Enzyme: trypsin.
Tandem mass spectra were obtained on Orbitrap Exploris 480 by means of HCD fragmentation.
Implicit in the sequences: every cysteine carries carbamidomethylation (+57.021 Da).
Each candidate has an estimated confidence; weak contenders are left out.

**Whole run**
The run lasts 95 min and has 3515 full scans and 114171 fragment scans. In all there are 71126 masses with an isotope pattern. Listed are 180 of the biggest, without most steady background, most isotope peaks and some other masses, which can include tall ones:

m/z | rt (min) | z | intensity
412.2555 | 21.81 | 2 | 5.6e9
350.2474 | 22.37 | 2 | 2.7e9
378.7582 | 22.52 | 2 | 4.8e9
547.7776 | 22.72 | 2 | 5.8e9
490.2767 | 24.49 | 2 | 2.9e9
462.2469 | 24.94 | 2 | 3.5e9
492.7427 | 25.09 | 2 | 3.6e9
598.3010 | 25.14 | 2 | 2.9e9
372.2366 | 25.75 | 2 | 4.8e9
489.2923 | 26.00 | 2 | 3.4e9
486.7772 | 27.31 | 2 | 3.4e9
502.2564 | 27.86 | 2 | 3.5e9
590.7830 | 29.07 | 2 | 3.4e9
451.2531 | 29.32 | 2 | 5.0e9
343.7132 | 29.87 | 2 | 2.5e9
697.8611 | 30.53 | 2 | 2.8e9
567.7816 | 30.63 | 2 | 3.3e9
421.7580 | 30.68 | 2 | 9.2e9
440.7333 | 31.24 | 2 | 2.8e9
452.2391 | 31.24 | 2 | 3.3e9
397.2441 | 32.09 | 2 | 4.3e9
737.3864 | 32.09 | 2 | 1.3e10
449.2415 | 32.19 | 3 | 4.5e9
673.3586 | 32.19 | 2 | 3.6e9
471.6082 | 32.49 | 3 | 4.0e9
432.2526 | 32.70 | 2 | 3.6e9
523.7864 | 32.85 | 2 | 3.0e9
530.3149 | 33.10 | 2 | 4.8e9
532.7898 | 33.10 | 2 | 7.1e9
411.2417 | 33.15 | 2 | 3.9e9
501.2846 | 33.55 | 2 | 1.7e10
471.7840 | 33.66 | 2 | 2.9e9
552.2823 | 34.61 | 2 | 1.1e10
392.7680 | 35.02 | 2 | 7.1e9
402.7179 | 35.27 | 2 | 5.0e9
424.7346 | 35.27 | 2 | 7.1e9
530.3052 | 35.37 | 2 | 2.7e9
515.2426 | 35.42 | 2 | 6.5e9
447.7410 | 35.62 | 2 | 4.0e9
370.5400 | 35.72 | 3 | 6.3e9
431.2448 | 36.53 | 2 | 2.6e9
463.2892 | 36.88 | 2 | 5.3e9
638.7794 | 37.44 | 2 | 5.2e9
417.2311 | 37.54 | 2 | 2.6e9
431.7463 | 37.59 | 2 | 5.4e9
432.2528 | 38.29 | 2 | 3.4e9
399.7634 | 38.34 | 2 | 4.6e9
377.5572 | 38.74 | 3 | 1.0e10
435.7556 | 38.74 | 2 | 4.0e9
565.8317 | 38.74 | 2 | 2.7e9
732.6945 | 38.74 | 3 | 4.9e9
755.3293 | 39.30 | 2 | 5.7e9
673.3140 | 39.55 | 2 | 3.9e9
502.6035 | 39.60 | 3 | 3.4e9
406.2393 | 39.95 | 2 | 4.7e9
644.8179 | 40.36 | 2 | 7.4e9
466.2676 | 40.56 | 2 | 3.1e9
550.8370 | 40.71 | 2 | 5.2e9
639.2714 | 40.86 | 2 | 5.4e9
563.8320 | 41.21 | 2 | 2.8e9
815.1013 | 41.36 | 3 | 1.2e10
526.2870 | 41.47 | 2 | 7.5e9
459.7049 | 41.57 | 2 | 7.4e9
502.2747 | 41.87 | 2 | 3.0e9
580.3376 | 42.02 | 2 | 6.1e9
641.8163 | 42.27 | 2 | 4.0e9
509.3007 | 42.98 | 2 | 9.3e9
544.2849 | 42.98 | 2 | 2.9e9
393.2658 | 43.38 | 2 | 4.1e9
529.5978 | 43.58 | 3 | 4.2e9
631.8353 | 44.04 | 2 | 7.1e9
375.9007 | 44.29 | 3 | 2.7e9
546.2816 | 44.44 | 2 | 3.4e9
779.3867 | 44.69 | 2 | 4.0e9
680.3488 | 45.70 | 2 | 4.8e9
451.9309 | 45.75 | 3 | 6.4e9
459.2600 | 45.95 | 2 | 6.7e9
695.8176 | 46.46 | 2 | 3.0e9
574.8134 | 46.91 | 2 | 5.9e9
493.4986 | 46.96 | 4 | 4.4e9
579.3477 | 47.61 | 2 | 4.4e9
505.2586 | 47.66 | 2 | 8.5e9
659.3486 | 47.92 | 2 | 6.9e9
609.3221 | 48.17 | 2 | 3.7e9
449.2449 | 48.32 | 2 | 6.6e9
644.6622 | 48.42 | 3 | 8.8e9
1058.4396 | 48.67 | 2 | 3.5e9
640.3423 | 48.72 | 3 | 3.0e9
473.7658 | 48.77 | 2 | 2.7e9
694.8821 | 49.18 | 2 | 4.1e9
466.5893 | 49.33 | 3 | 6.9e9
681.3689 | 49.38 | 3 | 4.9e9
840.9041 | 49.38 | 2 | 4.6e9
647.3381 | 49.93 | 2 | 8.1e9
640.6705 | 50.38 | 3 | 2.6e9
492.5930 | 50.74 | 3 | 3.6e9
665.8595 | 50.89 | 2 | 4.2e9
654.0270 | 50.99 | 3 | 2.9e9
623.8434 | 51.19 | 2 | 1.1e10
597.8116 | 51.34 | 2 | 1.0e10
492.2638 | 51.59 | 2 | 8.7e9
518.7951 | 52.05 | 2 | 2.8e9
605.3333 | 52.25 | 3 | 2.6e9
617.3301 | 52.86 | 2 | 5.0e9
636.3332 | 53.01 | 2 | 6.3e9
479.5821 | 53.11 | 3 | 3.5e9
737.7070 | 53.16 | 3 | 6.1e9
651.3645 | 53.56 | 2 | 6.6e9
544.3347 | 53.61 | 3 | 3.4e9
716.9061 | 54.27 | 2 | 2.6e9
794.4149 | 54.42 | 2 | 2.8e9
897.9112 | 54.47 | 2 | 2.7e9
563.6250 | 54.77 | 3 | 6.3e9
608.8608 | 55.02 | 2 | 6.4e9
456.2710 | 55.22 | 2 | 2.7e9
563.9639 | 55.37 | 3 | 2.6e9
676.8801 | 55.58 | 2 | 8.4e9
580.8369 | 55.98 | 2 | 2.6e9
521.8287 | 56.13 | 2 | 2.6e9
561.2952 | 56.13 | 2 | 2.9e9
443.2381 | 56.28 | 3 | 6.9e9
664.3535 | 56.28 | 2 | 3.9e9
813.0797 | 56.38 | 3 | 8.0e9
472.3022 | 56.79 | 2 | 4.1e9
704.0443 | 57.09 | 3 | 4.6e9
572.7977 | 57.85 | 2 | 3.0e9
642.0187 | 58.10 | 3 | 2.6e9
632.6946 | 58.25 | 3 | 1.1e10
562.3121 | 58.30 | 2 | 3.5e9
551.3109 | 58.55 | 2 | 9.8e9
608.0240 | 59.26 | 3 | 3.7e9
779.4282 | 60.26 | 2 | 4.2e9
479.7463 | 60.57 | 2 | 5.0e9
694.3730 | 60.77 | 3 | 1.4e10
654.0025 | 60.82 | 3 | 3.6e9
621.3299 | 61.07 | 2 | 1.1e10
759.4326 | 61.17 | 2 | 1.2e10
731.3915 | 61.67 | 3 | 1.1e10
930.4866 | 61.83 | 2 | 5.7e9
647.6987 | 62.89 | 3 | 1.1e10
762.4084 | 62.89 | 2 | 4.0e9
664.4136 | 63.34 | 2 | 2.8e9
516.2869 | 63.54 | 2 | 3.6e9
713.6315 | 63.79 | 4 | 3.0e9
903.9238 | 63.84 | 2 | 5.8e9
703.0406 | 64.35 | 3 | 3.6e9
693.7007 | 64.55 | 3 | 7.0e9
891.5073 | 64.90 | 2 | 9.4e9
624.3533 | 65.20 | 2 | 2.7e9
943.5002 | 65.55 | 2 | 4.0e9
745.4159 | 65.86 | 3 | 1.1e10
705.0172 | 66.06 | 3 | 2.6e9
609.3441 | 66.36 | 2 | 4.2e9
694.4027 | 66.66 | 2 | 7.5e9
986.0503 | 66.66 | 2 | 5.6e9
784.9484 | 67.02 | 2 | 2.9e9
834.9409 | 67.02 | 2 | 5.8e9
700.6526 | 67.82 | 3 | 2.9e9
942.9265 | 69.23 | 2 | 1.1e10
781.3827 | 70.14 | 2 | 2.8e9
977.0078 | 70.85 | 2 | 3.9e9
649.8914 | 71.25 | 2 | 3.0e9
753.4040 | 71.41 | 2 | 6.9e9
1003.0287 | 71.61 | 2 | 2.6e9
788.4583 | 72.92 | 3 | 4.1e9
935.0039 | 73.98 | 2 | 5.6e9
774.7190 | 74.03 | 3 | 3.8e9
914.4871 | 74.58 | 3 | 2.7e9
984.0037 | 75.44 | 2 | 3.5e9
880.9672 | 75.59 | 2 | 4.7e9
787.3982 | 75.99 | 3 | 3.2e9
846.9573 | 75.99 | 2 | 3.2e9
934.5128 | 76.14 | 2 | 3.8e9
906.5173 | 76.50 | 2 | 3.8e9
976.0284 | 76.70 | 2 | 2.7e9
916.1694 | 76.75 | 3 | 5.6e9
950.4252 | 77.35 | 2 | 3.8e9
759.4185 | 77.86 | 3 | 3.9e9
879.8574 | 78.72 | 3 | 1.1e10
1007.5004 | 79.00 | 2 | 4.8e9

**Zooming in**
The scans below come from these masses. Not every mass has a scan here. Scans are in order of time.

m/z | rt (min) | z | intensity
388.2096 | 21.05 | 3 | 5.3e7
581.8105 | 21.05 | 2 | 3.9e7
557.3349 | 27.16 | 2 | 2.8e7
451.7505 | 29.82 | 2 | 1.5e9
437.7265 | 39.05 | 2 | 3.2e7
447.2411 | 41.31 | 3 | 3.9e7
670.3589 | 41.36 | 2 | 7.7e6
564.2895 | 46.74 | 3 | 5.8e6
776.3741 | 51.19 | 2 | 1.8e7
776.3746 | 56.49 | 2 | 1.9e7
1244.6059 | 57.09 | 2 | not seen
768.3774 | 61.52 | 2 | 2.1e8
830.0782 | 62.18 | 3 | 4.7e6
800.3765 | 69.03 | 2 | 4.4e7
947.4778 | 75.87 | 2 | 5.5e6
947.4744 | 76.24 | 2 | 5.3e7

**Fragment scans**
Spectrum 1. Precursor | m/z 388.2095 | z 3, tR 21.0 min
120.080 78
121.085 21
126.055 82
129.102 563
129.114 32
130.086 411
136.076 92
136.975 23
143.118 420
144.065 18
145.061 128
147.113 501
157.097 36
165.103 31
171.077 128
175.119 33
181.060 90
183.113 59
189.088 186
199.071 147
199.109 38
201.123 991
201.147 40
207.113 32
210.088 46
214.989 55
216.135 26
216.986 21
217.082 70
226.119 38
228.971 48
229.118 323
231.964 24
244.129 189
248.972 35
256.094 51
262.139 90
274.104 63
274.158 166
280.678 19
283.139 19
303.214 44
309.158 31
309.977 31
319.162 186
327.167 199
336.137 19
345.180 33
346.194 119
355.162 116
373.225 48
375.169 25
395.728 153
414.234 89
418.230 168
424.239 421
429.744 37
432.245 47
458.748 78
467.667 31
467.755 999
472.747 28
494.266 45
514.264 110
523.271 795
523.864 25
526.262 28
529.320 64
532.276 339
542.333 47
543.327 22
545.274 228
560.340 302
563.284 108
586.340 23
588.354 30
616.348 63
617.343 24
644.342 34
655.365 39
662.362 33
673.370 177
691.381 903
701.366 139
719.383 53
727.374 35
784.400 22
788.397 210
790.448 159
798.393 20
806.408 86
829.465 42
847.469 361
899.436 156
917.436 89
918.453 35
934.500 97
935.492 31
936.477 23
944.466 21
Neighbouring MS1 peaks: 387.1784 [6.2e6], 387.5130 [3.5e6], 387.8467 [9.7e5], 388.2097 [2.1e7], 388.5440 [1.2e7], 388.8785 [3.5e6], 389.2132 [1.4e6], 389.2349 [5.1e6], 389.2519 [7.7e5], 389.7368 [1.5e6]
Peak assignments: 147.113: y1, 262.139: y2, 319.162: y3, 418.230: y4, 560.340: y5, 691.381: y6, 346.194: y6^2+, 790.448: y7, 395.728: y7^2+, 847.469: y8, 424.239: y8^2+, 934.500: y9, 467.755: y9^2+, 532.276: y10^2+, 229.118: b2, 129.102: y1-H2O, 130.086: y1-NH3, 244.129: y2-H2O, 542.333: y5-H2O, 673.370: y6-H2O, 829.465: y8-H2O, 458.748: y9-H2O^2+, 523.271: y10-H2O^2+, 355.162: b4-H2O, 727.374: b7-H2O, 201.123: a2, 145.061: internal-SG, 157.097: internal-GV, 189.088: internal-ES-CO, 199.071: internal-ES-H2O, 217.082: internal-ES, 256.094: internal-ESG-H2O, 274.104: internal-ESG, 274.158: internal-MK(+14.02), 373.225: internal-VMK(+14.02), 375.169: internal-SGVM, 414.234: internal-K(+14.02)VGD
Candidate: VESGVMK(+14.02)VGDK
Assignment confidence: fairly high, 85%
Alternatives: nothing close

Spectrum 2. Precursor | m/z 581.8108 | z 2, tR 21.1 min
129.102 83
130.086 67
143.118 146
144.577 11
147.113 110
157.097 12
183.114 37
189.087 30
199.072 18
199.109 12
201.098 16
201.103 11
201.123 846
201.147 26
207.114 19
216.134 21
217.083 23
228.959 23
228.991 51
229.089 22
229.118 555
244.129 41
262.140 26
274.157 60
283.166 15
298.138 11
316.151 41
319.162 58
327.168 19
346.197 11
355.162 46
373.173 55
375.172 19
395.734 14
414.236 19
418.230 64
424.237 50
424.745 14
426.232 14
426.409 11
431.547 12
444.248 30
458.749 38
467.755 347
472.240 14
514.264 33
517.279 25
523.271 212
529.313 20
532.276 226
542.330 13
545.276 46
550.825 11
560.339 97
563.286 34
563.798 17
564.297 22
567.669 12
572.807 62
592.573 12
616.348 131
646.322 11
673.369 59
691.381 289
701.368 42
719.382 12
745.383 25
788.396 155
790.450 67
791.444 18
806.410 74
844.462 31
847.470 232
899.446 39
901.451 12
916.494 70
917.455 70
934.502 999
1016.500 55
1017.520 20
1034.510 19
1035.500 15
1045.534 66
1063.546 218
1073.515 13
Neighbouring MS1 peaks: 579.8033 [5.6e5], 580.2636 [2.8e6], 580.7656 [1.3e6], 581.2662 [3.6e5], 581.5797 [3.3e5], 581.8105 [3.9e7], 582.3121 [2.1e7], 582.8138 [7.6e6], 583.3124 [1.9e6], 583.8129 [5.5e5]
The same neutral mass as scan 1, in a different charge state and at about the same time. Recurring here: that scan's y6, y6^2+, y7, y8, y8^2+, y9, y9^2+ and y10^2+.
Peak assignments: 147.113: y1, 262.140: y2, 319.162: y3, 418.230: y4, 560.339: y5, 691.381: y6, 346.197: y6^2+, 790.450: y7, 847.470: y8, 424.237: y8^2+, 934.502: y9, 467.755: y9^2+, 1063.546: y10, 532.276: y10^2+, 229.118: b2, 316.151: b3, 373.173: b4, 472.240: b5, 844.462: b8, 1016.500: b10, 129.102: y1-H2O, 130.086: y1-NH3, 244.129: y2-H2O, 542.330: y5-H2O, 673.369: y6-H2O, 916.494: y9-H2O, 458.749: y9-H2O^2+, 1045.534: y10-H2O, 523.271: y10-H2O^2+, 298.138: b3-H2O, 355.162: b4-H2O, 201.123: a2, 444.248: a5, 572.807: prec-H2O^2+, 157.097: internal-GV, 189.087: internal-ES-CO, 199.072: internal-ES-H2O, 217.083: internal-ES, 274.157: internal-MK(+14.02), 375.172: internal-SGVM, 414.236: internal-K(+14.02)VGD
Candidate: VESGVMK(+14.02)VGDK
Assignment confidence: fairly high, 90%
Alternatives: nothing close

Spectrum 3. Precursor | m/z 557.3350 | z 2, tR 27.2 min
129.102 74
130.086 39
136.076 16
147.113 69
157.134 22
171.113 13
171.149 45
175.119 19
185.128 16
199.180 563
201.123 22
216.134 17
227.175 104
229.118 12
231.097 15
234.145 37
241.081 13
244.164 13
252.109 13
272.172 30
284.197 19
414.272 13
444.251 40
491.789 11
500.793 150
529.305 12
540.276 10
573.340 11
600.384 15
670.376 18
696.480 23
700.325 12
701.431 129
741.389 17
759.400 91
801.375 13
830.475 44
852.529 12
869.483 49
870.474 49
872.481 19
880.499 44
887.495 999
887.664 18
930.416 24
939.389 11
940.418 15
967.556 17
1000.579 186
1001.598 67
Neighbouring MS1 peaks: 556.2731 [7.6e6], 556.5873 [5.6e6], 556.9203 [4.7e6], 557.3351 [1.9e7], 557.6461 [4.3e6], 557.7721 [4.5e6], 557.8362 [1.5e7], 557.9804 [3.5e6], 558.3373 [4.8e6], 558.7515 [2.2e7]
Peak assignments: 147.113: y1, 234.145: y2, 600.384: y5, 701.431: y6, 830.475: y7, 887.495: y8, 444.251: y8^2+, 1000.579: y9, 500.793: y9^2+, 227.175: b2, 284.197: b3, 967.556: b9, 129.102: y1-H2O, 130.086: y1-NH3, 216.134: y2-H2O, 869.483: y8-H2O, 870.474: y8-NH3, 491.789: y9-H2O^2+, 199.180: a2, 171.113: internal-IG, 201.123: internal-LS, 231.097: internal-ET
Candidate: IIGETRPLSK
Assignment confidence: high, 99%
Alternatives: nothing close

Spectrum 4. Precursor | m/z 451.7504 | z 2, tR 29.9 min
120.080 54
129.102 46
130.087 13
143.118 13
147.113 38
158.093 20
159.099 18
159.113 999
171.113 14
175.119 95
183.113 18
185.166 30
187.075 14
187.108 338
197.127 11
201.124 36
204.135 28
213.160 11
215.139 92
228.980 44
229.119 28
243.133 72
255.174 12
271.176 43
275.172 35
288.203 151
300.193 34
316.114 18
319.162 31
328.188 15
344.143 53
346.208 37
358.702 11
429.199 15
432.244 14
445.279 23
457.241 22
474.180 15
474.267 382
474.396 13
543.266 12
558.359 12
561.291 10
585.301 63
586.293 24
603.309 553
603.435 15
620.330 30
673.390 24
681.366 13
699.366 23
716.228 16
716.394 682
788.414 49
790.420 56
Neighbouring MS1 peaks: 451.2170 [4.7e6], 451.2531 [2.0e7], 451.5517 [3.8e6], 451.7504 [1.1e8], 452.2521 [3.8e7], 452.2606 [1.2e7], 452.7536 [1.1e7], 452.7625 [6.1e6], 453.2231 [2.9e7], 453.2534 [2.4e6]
Peak assignments: 175.119: y1, 288.203: y2, 474.267: y4, 603.309: y5, 716.394: y6, 358.702: y6^2+, 187.108: b2, 300.193: b3, 158.093: y1-NH3, 271.176: y2-NH3, 457.241: y4-NH3, 585.301: y5-H2O, 699.366: y6-NH3, 159.113: a2, 185.166: internal-VI-CO, 213.160: internal-VI, 215.139: internal-IE-CO, 243.133: internal-IE, 316.114: internal-EGE, 429.199: internal-IEGE
Candidate: SVIEGELR
Assignment confidence: medium, 80%
Alternatives: nothing close
Probable second peptide in the scan: IDDIVAAGK (2+, m/z 451.25): 147.113: y1, 204.135: y2, 229.119: b2, 275.172: y3, 344.143: b3, 346.208: y4, 445.279: y5, 558.359: y6, 673.390: y7, 788.414: y8

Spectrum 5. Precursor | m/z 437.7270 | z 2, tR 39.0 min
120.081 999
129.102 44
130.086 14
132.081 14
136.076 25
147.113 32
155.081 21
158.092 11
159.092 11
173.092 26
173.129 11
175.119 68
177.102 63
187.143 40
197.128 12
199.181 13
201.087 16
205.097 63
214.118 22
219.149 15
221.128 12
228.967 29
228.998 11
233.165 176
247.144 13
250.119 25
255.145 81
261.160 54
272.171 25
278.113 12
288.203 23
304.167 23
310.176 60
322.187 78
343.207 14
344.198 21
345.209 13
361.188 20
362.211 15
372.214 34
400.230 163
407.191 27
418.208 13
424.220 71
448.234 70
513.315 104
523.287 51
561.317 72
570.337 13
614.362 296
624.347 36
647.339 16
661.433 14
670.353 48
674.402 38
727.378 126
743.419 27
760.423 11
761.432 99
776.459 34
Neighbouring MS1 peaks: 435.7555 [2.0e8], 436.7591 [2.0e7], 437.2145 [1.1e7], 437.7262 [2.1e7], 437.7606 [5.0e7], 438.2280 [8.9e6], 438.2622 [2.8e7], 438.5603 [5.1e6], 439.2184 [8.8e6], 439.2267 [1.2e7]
Peak assignments: 147.113: y1, 310.176: y2, 424.220: y3, 523.287: y4, 670.353: y5, 727.378: y6, 205.097: b2, 129.102: y1-H2O, 130.086: y1-NH3, 407.191: y3-NH3, 177.102: a2, 214.118: internal-VN, 219.149: internal-FV-CO, 247.144: internal-FV, 250.119: internal-NY-CO, 278.113: internal-NY, 304.167: internal-GFV, 361.188: internal-FVN, 418.208: internal-GFVN, 120.081: imm F, 136.076: imm Y
Candidate: FGFVNYK
Assignment confidence: high, 99%
Alternatives: nothing close
Probable second peptide in the scan: IFTIGAPR (2+, m/z 437.76): 175.119: y1, 261.160: b2, 272.171: y2, 343.207: y3, 400.230: y4, 513.315: y5, 614.362: y6, 761.432: y7

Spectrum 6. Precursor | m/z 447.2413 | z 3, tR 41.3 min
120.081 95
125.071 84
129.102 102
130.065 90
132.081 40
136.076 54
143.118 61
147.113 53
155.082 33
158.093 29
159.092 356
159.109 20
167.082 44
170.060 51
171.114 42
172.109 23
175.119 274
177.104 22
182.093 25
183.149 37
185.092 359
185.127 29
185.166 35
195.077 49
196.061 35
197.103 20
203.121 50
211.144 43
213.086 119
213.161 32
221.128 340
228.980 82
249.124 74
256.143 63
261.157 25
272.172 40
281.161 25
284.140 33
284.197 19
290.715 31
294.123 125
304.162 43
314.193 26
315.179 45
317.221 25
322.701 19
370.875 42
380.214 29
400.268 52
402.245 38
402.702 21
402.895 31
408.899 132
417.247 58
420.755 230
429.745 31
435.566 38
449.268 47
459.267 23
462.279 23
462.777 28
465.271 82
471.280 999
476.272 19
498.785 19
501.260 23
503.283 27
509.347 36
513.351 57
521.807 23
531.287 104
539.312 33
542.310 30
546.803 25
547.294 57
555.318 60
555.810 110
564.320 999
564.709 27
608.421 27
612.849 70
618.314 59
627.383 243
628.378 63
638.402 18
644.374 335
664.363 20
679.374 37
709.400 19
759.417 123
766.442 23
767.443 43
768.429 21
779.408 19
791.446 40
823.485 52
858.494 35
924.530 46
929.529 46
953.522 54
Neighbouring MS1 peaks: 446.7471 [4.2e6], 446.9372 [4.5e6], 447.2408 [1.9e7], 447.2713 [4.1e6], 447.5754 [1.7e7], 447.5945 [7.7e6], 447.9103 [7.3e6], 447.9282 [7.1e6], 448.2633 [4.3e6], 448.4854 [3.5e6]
Peak assignments: 175.119: y1, 304.162: y2, 417.247: y3, 627.383: y5, 314.193: y5^2+, 420.755: y7^2+, 471.280: y8^2+, 564.320: y9^2+, 612.849: y10^2+, 408.899: y10^3+, 213.086: b2, 158.093: y1-NH3, 823.485: y7-NH3, 924.530: y8-NH3, 462.279: y8-H2O^2+, 555.318: y9-H2O^2+, 555.810: y9-NH3^2+, 195.077: b2-H2O, 185.092: a2, 183.149: internal-PL-CO, 211.144: internal-PL, 256.143: internal-PW-CO, 284.140: internal-PW, 315.179: internal-TGR, 501.260: internal-WTGR, 159.092: imm W
Candidate: DPWTGRPLLER
Assignment confidence: high, 99%
Alternatives: nothing close
Probable second peptide in the scan: QAVIAVDMIKPR (3+, m/z 447.60): 272.172: y2, 400.268: y3, 513.351: y4, 759.417: y6, 929.529: y8

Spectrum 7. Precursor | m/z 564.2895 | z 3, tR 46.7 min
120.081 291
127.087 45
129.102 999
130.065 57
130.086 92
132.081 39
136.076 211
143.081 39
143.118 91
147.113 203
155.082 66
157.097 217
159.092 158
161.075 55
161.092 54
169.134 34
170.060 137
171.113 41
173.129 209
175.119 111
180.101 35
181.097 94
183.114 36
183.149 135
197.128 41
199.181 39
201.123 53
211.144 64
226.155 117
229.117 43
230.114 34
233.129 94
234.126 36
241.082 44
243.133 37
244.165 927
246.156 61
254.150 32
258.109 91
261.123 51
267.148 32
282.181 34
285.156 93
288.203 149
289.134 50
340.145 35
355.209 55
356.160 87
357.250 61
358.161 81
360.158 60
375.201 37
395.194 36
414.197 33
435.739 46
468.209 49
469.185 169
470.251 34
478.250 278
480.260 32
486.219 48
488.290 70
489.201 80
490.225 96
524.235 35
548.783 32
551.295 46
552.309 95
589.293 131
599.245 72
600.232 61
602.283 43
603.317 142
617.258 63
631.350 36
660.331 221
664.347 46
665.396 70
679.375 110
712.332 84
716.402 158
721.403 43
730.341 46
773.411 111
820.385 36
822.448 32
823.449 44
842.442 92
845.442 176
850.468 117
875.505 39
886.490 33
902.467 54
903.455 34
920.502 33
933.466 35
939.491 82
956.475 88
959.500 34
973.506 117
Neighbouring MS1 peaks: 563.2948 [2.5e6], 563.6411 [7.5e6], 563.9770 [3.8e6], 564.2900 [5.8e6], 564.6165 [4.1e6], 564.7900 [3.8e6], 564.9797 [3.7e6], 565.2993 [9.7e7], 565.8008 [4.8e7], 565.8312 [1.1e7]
Peak assignments: no assignments
Candidate: unknown

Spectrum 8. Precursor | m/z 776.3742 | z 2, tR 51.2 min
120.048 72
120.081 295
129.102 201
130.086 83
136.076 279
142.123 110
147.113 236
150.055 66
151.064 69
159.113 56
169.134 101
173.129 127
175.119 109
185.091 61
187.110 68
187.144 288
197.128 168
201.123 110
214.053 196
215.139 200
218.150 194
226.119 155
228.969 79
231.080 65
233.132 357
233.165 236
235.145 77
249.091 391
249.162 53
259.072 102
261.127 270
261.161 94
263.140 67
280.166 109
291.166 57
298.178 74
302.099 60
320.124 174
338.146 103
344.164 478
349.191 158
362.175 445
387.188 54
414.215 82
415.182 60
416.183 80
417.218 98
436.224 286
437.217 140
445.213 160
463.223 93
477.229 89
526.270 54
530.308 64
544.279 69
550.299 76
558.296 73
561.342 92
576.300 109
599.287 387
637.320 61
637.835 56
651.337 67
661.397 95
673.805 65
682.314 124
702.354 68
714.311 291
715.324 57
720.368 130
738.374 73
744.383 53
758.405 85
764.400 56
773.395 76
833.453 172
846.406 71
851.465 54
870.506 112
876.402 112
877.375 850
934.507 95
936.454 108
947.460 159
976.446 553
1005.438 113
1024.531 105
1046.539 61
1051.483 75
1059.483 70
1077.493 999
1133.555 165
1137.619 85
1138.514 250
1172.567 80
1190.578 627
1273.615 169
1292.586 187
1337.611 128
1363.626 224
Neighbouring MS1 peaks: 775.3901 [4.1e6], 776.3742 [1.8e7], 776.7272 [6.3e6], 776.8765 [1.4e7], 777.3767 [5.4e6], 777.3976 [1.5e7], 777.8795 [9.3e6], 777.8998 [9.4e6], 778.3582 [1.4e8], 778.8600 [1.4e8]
Peak assignments: 147.113: y1, 218.150: y2, 349.191: y3, 436.224: y4, 599.287: y5, 714.311: y6, 877.375: y7, 976.446: y8, 1077.493: y9, 1190.578: y10, 1337.611: y11, 215.139: b2, 362.175: b3, 129.102: y1-H2O, 130.086: y1-NH3, 201.123: y2-NH3, 1059.483: y9-H2O, 1172.567: y10-H2O, 1273.615: y11-CH4SO, 197.128: b2-H2O, 298.178: b3-CH4SO, 344.164: b3-H2O, 558.296: b5-H2O, 187.144: a2, 231.080: internal-TM(+15.99)-H2O, 233.132: internal-M(+15.99)L-CO, 235.145: internal-VY-CO, 249.091: internal-TM(+15.99), 261.127: internal-M(+15.99)L, 263.140: internal-VY, 463.223: internal-TM(+15.99)LT, 136.076: imm Y
Candidate: ITM(+15.99)LTVYDYSMAK
Assignment confidence: high, 99%
Alternatives: nothing close

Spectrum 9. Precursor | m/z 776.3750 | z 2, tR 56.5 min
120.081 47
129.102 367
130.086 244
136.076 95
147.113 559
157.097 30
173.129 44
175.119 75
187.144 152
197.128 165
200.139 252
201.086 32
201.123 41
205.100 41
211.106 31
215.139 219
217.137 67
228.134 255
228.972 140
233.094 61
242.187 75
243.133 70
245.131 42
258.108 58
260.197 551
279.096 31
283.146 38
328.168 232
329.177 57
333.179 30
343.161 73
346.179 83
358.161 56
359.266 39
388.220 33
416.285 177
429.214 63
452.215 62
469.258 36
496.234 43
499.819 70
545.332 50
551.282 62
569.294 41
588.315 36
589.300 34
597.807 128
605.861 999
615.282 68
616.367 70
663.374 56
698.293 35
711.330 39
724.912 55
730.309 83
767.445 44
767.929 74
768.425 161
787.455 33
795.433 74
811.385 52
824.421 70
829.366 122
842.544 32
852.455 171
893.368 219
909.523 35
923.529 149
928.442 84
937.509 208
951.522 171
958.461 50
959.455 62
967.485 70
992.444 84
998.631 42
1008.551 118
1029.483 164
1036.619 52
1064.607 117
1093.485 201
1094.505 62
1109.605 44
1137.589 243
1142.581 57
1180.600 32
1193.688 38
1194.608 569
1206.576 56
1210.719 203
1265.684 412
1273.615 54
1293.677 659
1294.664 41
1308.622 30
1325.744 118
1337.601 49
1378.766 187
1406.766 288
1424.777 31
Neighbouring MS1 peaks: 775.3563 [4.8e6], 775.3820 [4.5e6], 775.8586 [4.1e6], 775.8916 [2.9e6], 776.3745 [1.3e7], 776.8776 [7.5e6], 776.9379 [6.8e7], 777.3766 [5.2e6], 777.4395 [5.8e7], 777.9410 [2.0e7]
The same precursor as scan 8, but 5 min later. A modification may sit on another residue here, which would move the fragments between the two sites. Recurring here: scan 8's b2, y1 and y11.
Peak assignments: 147.113: y1, 452.215: y4, 615.282: y5, 730.309: y6, 893.368: y7, 992.444: y8, 1093.485: y9, 1206.576: y10, 1337.601: y11, 215.139: b2, 346.179: b3, 129.102: y1-H2O, 130.086: y1-NH3, 200.139: y2-H2O, 201.123: y2-NH3, 388.220: y4-CH4SO, 551.282: y5-CH4SO, 829.366: y7-CH4SO, 928.442: y8-CH4SO, 1273.615: y11-CH4SO, 711.330: y12-NH3^2+, 197.128: b2-H2O, 328.168: b3-H2O, 187.144: a2, 136.076: imm Y
Candidate: ITMLTVYDYSM(+15.99)AK
Assignment confidence: high, 99%
Alternatives: nothing close
Probable second peptide in the scan: LEDYAFLSDYGEK (2+, m/z 775.36): 243.133: b2, 333.179: y3, 358.161: b3, 811.385: y7, 1029.483: y9

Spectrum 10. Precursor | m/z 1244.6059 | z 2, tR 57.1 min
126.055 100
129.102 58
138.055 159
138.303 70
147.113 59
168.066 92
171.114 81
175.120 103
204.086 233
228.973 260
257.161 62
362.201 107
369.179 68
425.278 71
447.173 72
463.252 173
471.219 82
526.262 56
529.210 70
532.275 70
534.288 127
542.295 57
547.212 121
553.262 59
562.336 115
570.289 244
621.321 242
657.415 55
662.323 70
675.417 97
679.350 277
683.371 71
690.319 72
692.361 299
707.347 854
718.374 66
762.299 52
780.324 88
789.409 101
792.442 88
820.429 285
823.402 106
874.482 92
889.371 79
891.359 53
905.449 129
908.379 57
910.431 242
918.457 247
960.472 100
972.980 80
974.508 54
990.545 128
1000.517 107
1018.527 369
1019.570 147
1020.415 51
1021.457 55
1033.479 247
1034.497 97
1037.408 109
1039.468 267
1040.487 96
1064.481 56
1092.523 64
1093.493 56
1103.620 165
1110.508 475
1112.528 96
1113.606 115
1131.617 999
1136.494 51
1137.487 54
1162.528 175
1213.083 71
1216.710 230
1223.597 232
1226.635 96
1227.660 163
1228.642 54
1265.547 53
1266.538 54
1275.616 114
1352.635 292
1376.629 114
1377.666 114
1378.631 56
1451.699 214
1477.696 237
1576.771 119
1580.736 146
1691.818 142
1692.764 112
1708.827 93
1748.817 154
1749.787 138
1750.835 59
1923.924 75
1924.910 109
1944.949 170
Peak assignments: 147.113: y1, 718.374: y6, 789.409: y7, 918.457: y8, 1033.479: y9, 1162.528: y10, 1275.616: y11, 1376.629: y12, 1477.696: y13, 1576.771: y14, 1691.818: y15, 1748.817: y16, 1944.949: y18, 972.980: y18^2+, 171.114: b2, 129.102: y1-H2O, 1064.481: y20-H2O^2+, 526.262: b6-H2O
Candidate: AVATNSPVGDVTTLEDEAS(+27.99)VEEVK
Assignment confidence: low, 60%
Alternatives: nothing close

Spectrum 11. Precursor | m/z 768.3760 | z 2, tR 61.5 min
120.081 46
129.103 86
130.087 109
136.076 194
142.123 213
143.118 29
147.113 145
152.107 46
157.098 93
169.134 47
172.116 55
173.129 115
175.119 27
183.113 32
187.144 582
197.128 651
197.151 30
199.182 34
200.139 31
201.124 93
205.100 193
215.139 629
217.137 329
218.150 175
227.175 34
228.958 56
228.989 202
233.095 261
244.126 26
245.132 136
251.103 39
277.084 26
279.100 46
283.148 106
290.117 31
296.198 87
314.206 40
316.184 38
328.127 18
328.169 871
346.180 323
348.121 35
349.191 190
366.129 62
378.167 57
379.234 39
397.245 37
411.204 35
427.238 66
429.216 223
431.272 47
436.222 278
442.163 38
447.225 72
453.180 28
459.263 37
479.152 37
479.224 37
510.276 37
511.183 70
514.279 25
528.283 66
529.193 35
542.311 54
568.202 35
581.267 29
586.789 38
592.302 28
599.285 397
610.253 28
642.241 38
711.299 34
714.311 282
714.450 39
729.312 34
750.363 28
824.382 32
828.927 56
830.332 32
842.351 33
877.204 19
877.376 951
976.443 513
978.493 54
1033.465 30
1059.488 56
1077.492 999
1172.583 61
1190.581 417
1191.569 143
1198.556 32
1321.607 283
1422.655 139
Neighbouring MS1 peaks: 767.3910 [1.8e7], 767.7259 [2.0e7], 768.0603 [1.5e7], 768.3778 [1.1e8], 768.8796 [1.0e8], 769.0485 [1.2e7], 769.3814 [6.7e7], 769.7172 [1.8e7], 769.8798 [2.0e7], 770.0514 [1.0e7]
Against scan 8, the neutral mass is about 16.00 Da lighter. The peaks in common include that scan's y3, y4, y5, y6, y7, y8, y9 and y10. Shifted by that mass: that scan's b3 to 346.180, y11 to 1321.607.
Peak assignments: 147.113: y1, 218.150: y2, 349.191: y3, 436.222: y4, 599.285: y5, 714.311: y6, 877.376: y7, 976.443: y8, 1077.492: y9, 1190.581: y10, 1321.607: y11, 1422.655: y12, 215.139: b2, 346.180: b3, 459.263: b4, 129.103: y1-H2O, 130.087: y1-NH3, 200.139: y2-H2O, 201.124: y2-NH3, 1059.488: y9-H2O, 586.789: y10-H2O^2+, 197.128: b2-H2O, 328.169: b3-H2O, 187.144: a2, 431.272: a4, 205.100: internal-TM-CO, 217.137: internal-ML-CO, 233.095: internal-TM, 245.132: internal-ML, 251.103: internal-YS, 290.117: internal-SMA, 296.198: internal-LTV-H2O, 314.206: internal-LTV, 348.121: internal-DYS-H2O, 366.129: internal-DYS, 378.167: internal-VYD, 442.163: internal-YDY, 447.225: internal-TMLT, 453.180: internal-YSMA, 529.193: internal-YDYS, 136.076: imm Y
Candidate: ITMLTVYDYSMAK
Assignment confidence: high, 99%
Alternatives: nothing close

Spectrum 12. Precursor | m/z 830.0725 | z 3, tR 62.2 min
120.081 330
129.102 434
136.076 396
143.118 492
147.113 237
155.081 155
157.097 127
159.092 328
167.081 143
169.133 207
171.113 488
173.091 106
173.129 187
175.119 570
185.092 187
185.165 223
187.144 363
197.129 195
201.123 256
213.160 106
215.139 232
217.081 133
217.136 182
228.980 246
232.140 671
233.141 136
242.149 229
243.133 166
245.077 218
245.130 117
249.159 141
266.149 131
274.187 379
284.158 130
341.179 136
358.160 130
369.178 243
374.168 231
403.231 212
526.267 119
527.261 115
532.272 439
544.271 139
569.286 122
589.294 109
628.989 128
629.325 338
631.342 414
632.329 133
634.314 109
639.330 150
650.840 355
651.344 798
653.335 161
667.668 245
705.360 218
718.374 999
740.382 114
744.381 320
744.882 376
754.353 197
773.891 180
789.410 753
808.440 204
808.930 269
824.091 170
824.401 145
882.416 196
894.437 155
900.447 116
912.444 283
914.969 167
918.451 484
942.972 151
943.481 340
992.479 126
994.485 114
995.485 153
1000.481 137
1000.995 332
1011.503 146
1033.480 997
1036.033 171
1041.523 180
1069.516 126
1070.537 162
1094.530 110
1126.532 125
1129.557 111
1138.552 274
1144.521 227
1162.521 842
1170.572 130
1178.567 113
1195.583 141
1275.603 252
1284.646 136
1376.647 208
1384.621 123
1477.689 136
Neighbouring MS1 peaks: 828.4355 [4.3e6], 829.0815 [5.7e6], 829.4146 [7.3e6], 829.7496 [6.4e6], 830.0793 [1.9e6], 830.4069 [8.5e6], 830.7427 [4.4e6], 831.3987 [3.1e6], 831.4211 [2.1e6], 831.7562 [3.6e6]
Peak assignments: no assignments
Candidate: unknown

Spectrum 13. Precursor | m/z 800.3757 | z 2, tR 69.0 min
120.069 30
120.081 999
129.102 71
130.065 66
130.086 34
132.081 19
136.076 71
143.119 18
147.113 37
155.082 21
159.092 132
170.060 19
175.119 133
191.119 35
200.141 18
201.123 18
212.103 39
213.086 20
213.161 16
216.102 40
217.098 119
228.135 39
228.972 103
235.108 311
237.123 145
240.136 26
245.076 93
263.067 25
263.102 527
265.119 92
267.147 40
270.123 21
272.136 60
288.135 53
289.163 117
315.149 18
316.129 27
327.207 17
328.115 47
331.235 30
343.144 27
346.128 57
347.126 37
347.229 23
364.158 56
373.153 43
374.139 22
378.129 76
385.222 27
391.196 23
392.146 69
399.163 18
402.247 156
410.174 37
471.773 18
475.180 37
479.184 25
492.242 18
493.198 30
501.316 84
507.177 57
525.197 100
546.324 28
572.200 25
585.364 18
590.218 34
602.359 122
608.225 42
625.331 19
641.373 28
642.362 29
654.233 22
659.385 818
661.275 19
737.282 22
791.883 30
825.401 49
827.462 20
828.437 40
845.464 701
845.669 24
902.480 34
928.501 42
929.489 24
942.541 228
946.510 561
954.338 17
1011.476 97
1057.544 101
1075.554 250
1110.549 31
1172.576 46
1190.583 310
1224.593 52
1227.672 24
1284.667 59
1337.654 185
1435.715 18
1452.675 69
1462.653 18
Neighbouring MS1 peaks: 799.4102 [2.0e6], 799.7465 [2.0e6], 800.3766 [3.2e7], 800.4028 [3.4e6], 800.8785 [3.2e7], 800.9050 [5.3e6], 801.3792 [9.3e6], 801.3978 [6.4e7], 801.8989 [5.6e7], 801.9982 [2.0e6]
Peak assignments: 175.119: y1, 289.163: y2, 402.247: y3, 501.316: y4, 602.359: y5, 659.385: y6, 845.464: y7, 946.510: y8, 1075.554: y9, 1190.583: y10, 1337.654: y11, 1452.675: y12, 263.102: b2, 410.174: b3, 525.197: b4, 272.136: y2-NH3, 385.222: y3-NH3, 641.373: y6-H2O, 642.362: y6-NH3, 828.437: y7-NH3, 928.501: y8-H2O, 929.489: y8-NH3, 1057.544: y9-H2O, 1172.576: y10-H2O, 737.282: b6-H2O, 235.108: a2, 200.141: internal-IN-CO, 201.123: internal-TV, 213.161: internal-VI, 228.135: internal-IN, 245.076: internal-DE, 270.123: internal-TW-H2O, 288.135: internal-TW, 328.115: internal-DET-H2O, 346.128: internal-DET, 378.129: internal-DFD, 392.146: internal-FDE, 507.177: internal-DFDE, 120.081: imm F, 159.092: imm W
Candidate: FDFDETWGTVINR
Assignment confidence: high, 99%
Alternatives: nothing close
Probable second peptide in the scan: WEGPGMPWLSQALK (2+, m/z 800.40): 147.113: y1, 316.129: b2, 331.235: y3, 373.153: b3, 546.324: y5, 942.541: y8

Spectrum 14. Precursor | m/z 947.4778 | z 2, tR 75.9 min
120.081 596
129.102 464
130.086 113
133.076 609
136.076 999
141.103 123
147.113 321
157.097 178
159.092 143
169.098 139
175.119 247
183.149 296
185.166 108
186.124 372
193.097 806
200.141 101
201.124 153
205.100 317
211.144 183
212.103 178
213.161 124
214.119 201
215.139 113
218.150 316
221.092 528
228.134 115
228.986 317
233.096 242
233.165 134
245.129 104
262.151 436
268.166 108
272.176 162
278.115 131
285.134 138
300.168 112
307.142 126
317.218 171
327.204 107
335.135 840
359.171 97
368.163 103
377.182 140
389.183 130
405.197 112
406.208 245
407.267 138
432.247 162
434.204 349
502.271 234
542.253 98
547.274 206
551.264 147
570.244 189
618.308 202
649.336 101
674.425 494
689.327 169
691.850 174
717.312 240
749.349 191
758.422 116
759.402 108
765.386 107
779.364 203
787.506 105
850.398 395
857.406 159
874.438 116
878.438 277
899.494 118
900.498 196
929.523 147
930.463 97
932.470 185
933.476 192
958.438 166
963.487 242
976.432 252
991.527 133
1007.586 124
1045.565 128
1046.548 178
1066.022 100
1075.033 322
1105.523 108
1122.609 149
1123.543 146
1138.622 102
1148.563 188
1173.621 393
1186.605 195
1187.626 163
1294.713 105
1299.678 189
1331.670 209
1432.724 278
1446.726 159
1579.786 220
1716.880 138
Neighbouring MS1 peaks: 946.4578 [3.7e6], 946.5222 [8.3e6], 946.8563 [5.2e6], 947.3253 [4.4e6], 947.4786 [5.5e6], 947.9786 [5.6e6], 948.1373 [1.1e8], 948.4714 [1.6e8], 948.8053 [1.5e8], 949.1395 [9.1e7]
Peak assignments: 147.113: y1, 407.267: y3, 674.425: y6, 787.506: y7, 1007.586: y9, 1122.609: y10, 1294.713: y12, 233.096: b2, 129.102: y1-H2O, 130.086: y1-NH3, 205.100: a2, 368.163: a3, 120.081: imm F, 136.076: imm Y
Candidate: TMYGFATN(+0.98)GYLPGIFLK
Assignment confidence: fairly high, 85%
Alternatives: nothing close

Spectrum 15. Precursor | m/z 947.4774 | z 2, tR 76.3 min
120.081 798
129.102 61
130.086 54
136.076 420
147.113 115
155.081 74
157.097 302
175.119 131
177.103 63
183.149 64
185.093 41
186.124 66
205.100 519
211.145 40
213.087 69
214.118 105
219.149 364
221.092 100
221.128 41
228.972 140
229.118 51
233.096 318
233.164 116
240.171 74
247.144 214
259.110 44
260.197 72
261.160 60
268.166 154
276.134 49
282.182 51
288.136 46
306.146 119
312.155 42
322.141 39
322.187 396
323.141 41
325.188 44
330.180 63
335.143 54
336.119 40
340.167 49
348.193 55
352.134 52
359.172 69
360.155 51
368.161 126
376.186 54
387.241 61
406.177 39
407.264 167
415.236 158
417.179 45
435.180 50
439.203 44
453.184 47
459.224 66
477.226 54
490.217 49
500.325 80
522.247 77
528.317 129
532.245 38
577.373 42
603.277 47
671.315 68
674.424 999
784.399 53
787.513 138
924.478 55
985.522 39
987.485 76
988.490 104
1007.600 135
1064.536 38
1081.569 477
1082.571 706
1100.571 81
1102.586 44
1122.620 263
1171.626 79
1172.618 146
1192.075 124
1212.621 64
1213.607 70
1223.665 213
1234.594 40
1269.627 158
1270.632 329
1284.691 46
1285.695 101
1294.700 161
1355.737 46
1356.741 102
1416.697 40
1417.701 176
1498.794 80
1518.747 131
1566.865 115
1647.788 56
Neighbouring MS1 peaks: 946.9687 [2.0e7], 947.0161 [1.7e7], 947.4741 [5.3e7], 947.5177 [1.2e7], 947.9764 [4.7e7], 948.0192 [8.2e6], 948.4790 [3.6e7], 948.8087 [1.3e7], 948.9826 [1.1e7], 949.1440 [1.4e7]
Same precursor as scan 14 and at about the same time. Recurring here: that scan's b2, y1, y3, y6, y7, y9, y10 and y12.
Peak assignments: 147.113: y1, 260.197: y2, 407.264: y3, 577.373: y5, 674.424: y6, 787.513: y7, 1007.600: y9, 1122.620: y10, 1223.665: y11, 1294.700: y12, 1498.794: y14, 233.096: b2, 453.184: b4, 129.102: y1-H2O, 130.086: y1-NH3, 205.100: a2, 368.161: a3, 268.166: internal-LPG, 276.134: internal-GFA, 336.119: internal-N(+0.98)GY, 352.134: internal-MYG, 415.236: internal-PGIF, 528.317: internal-PGIFL, 120.081: imm F, 136.076: imm Y
Candidate: TMYGFATN(+0.98)GYLPGIFLK
Assignment confidence: high, 99%
Alternatives: nothing close

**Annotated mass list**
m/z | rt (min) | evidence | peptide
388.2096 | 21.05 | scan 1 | VESGVMK(+14.02)VGDK
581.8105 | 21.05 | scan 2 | VESGVMK(+14.02)VGDK
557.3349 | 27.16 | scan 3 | IIGETRPLSK
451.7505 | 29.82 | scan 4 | SVIEGELR (uncertain)
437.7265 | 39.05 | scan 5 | FGFVNYK
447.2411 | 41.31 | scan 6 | DPWTGRPLLER
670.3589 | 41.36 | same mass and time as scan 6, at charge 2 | DPWTGRPLLER
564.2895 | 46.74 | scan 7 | unassigned
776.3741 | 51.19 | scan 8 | ITM(+15.99)LTVYDYSMAK
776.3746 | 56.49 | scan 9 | ITMLTVYDYSM(+15.99)AK
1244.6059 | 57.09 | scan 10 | AVATNSPVGDVTTLEDEAS(+27.99)VEEVK (uncertain)
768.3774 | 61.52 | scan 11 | ITMLTVYDYSMAK
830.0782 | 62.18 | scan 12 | unassigned
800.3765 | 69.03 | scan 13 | FDFDETWGTVINR
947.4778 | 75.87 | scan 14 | TMYGFATN(+0.98)GYLPGIFLK
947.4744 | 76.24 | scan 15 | TMYGFATN(+0.98)GYLPGIFLK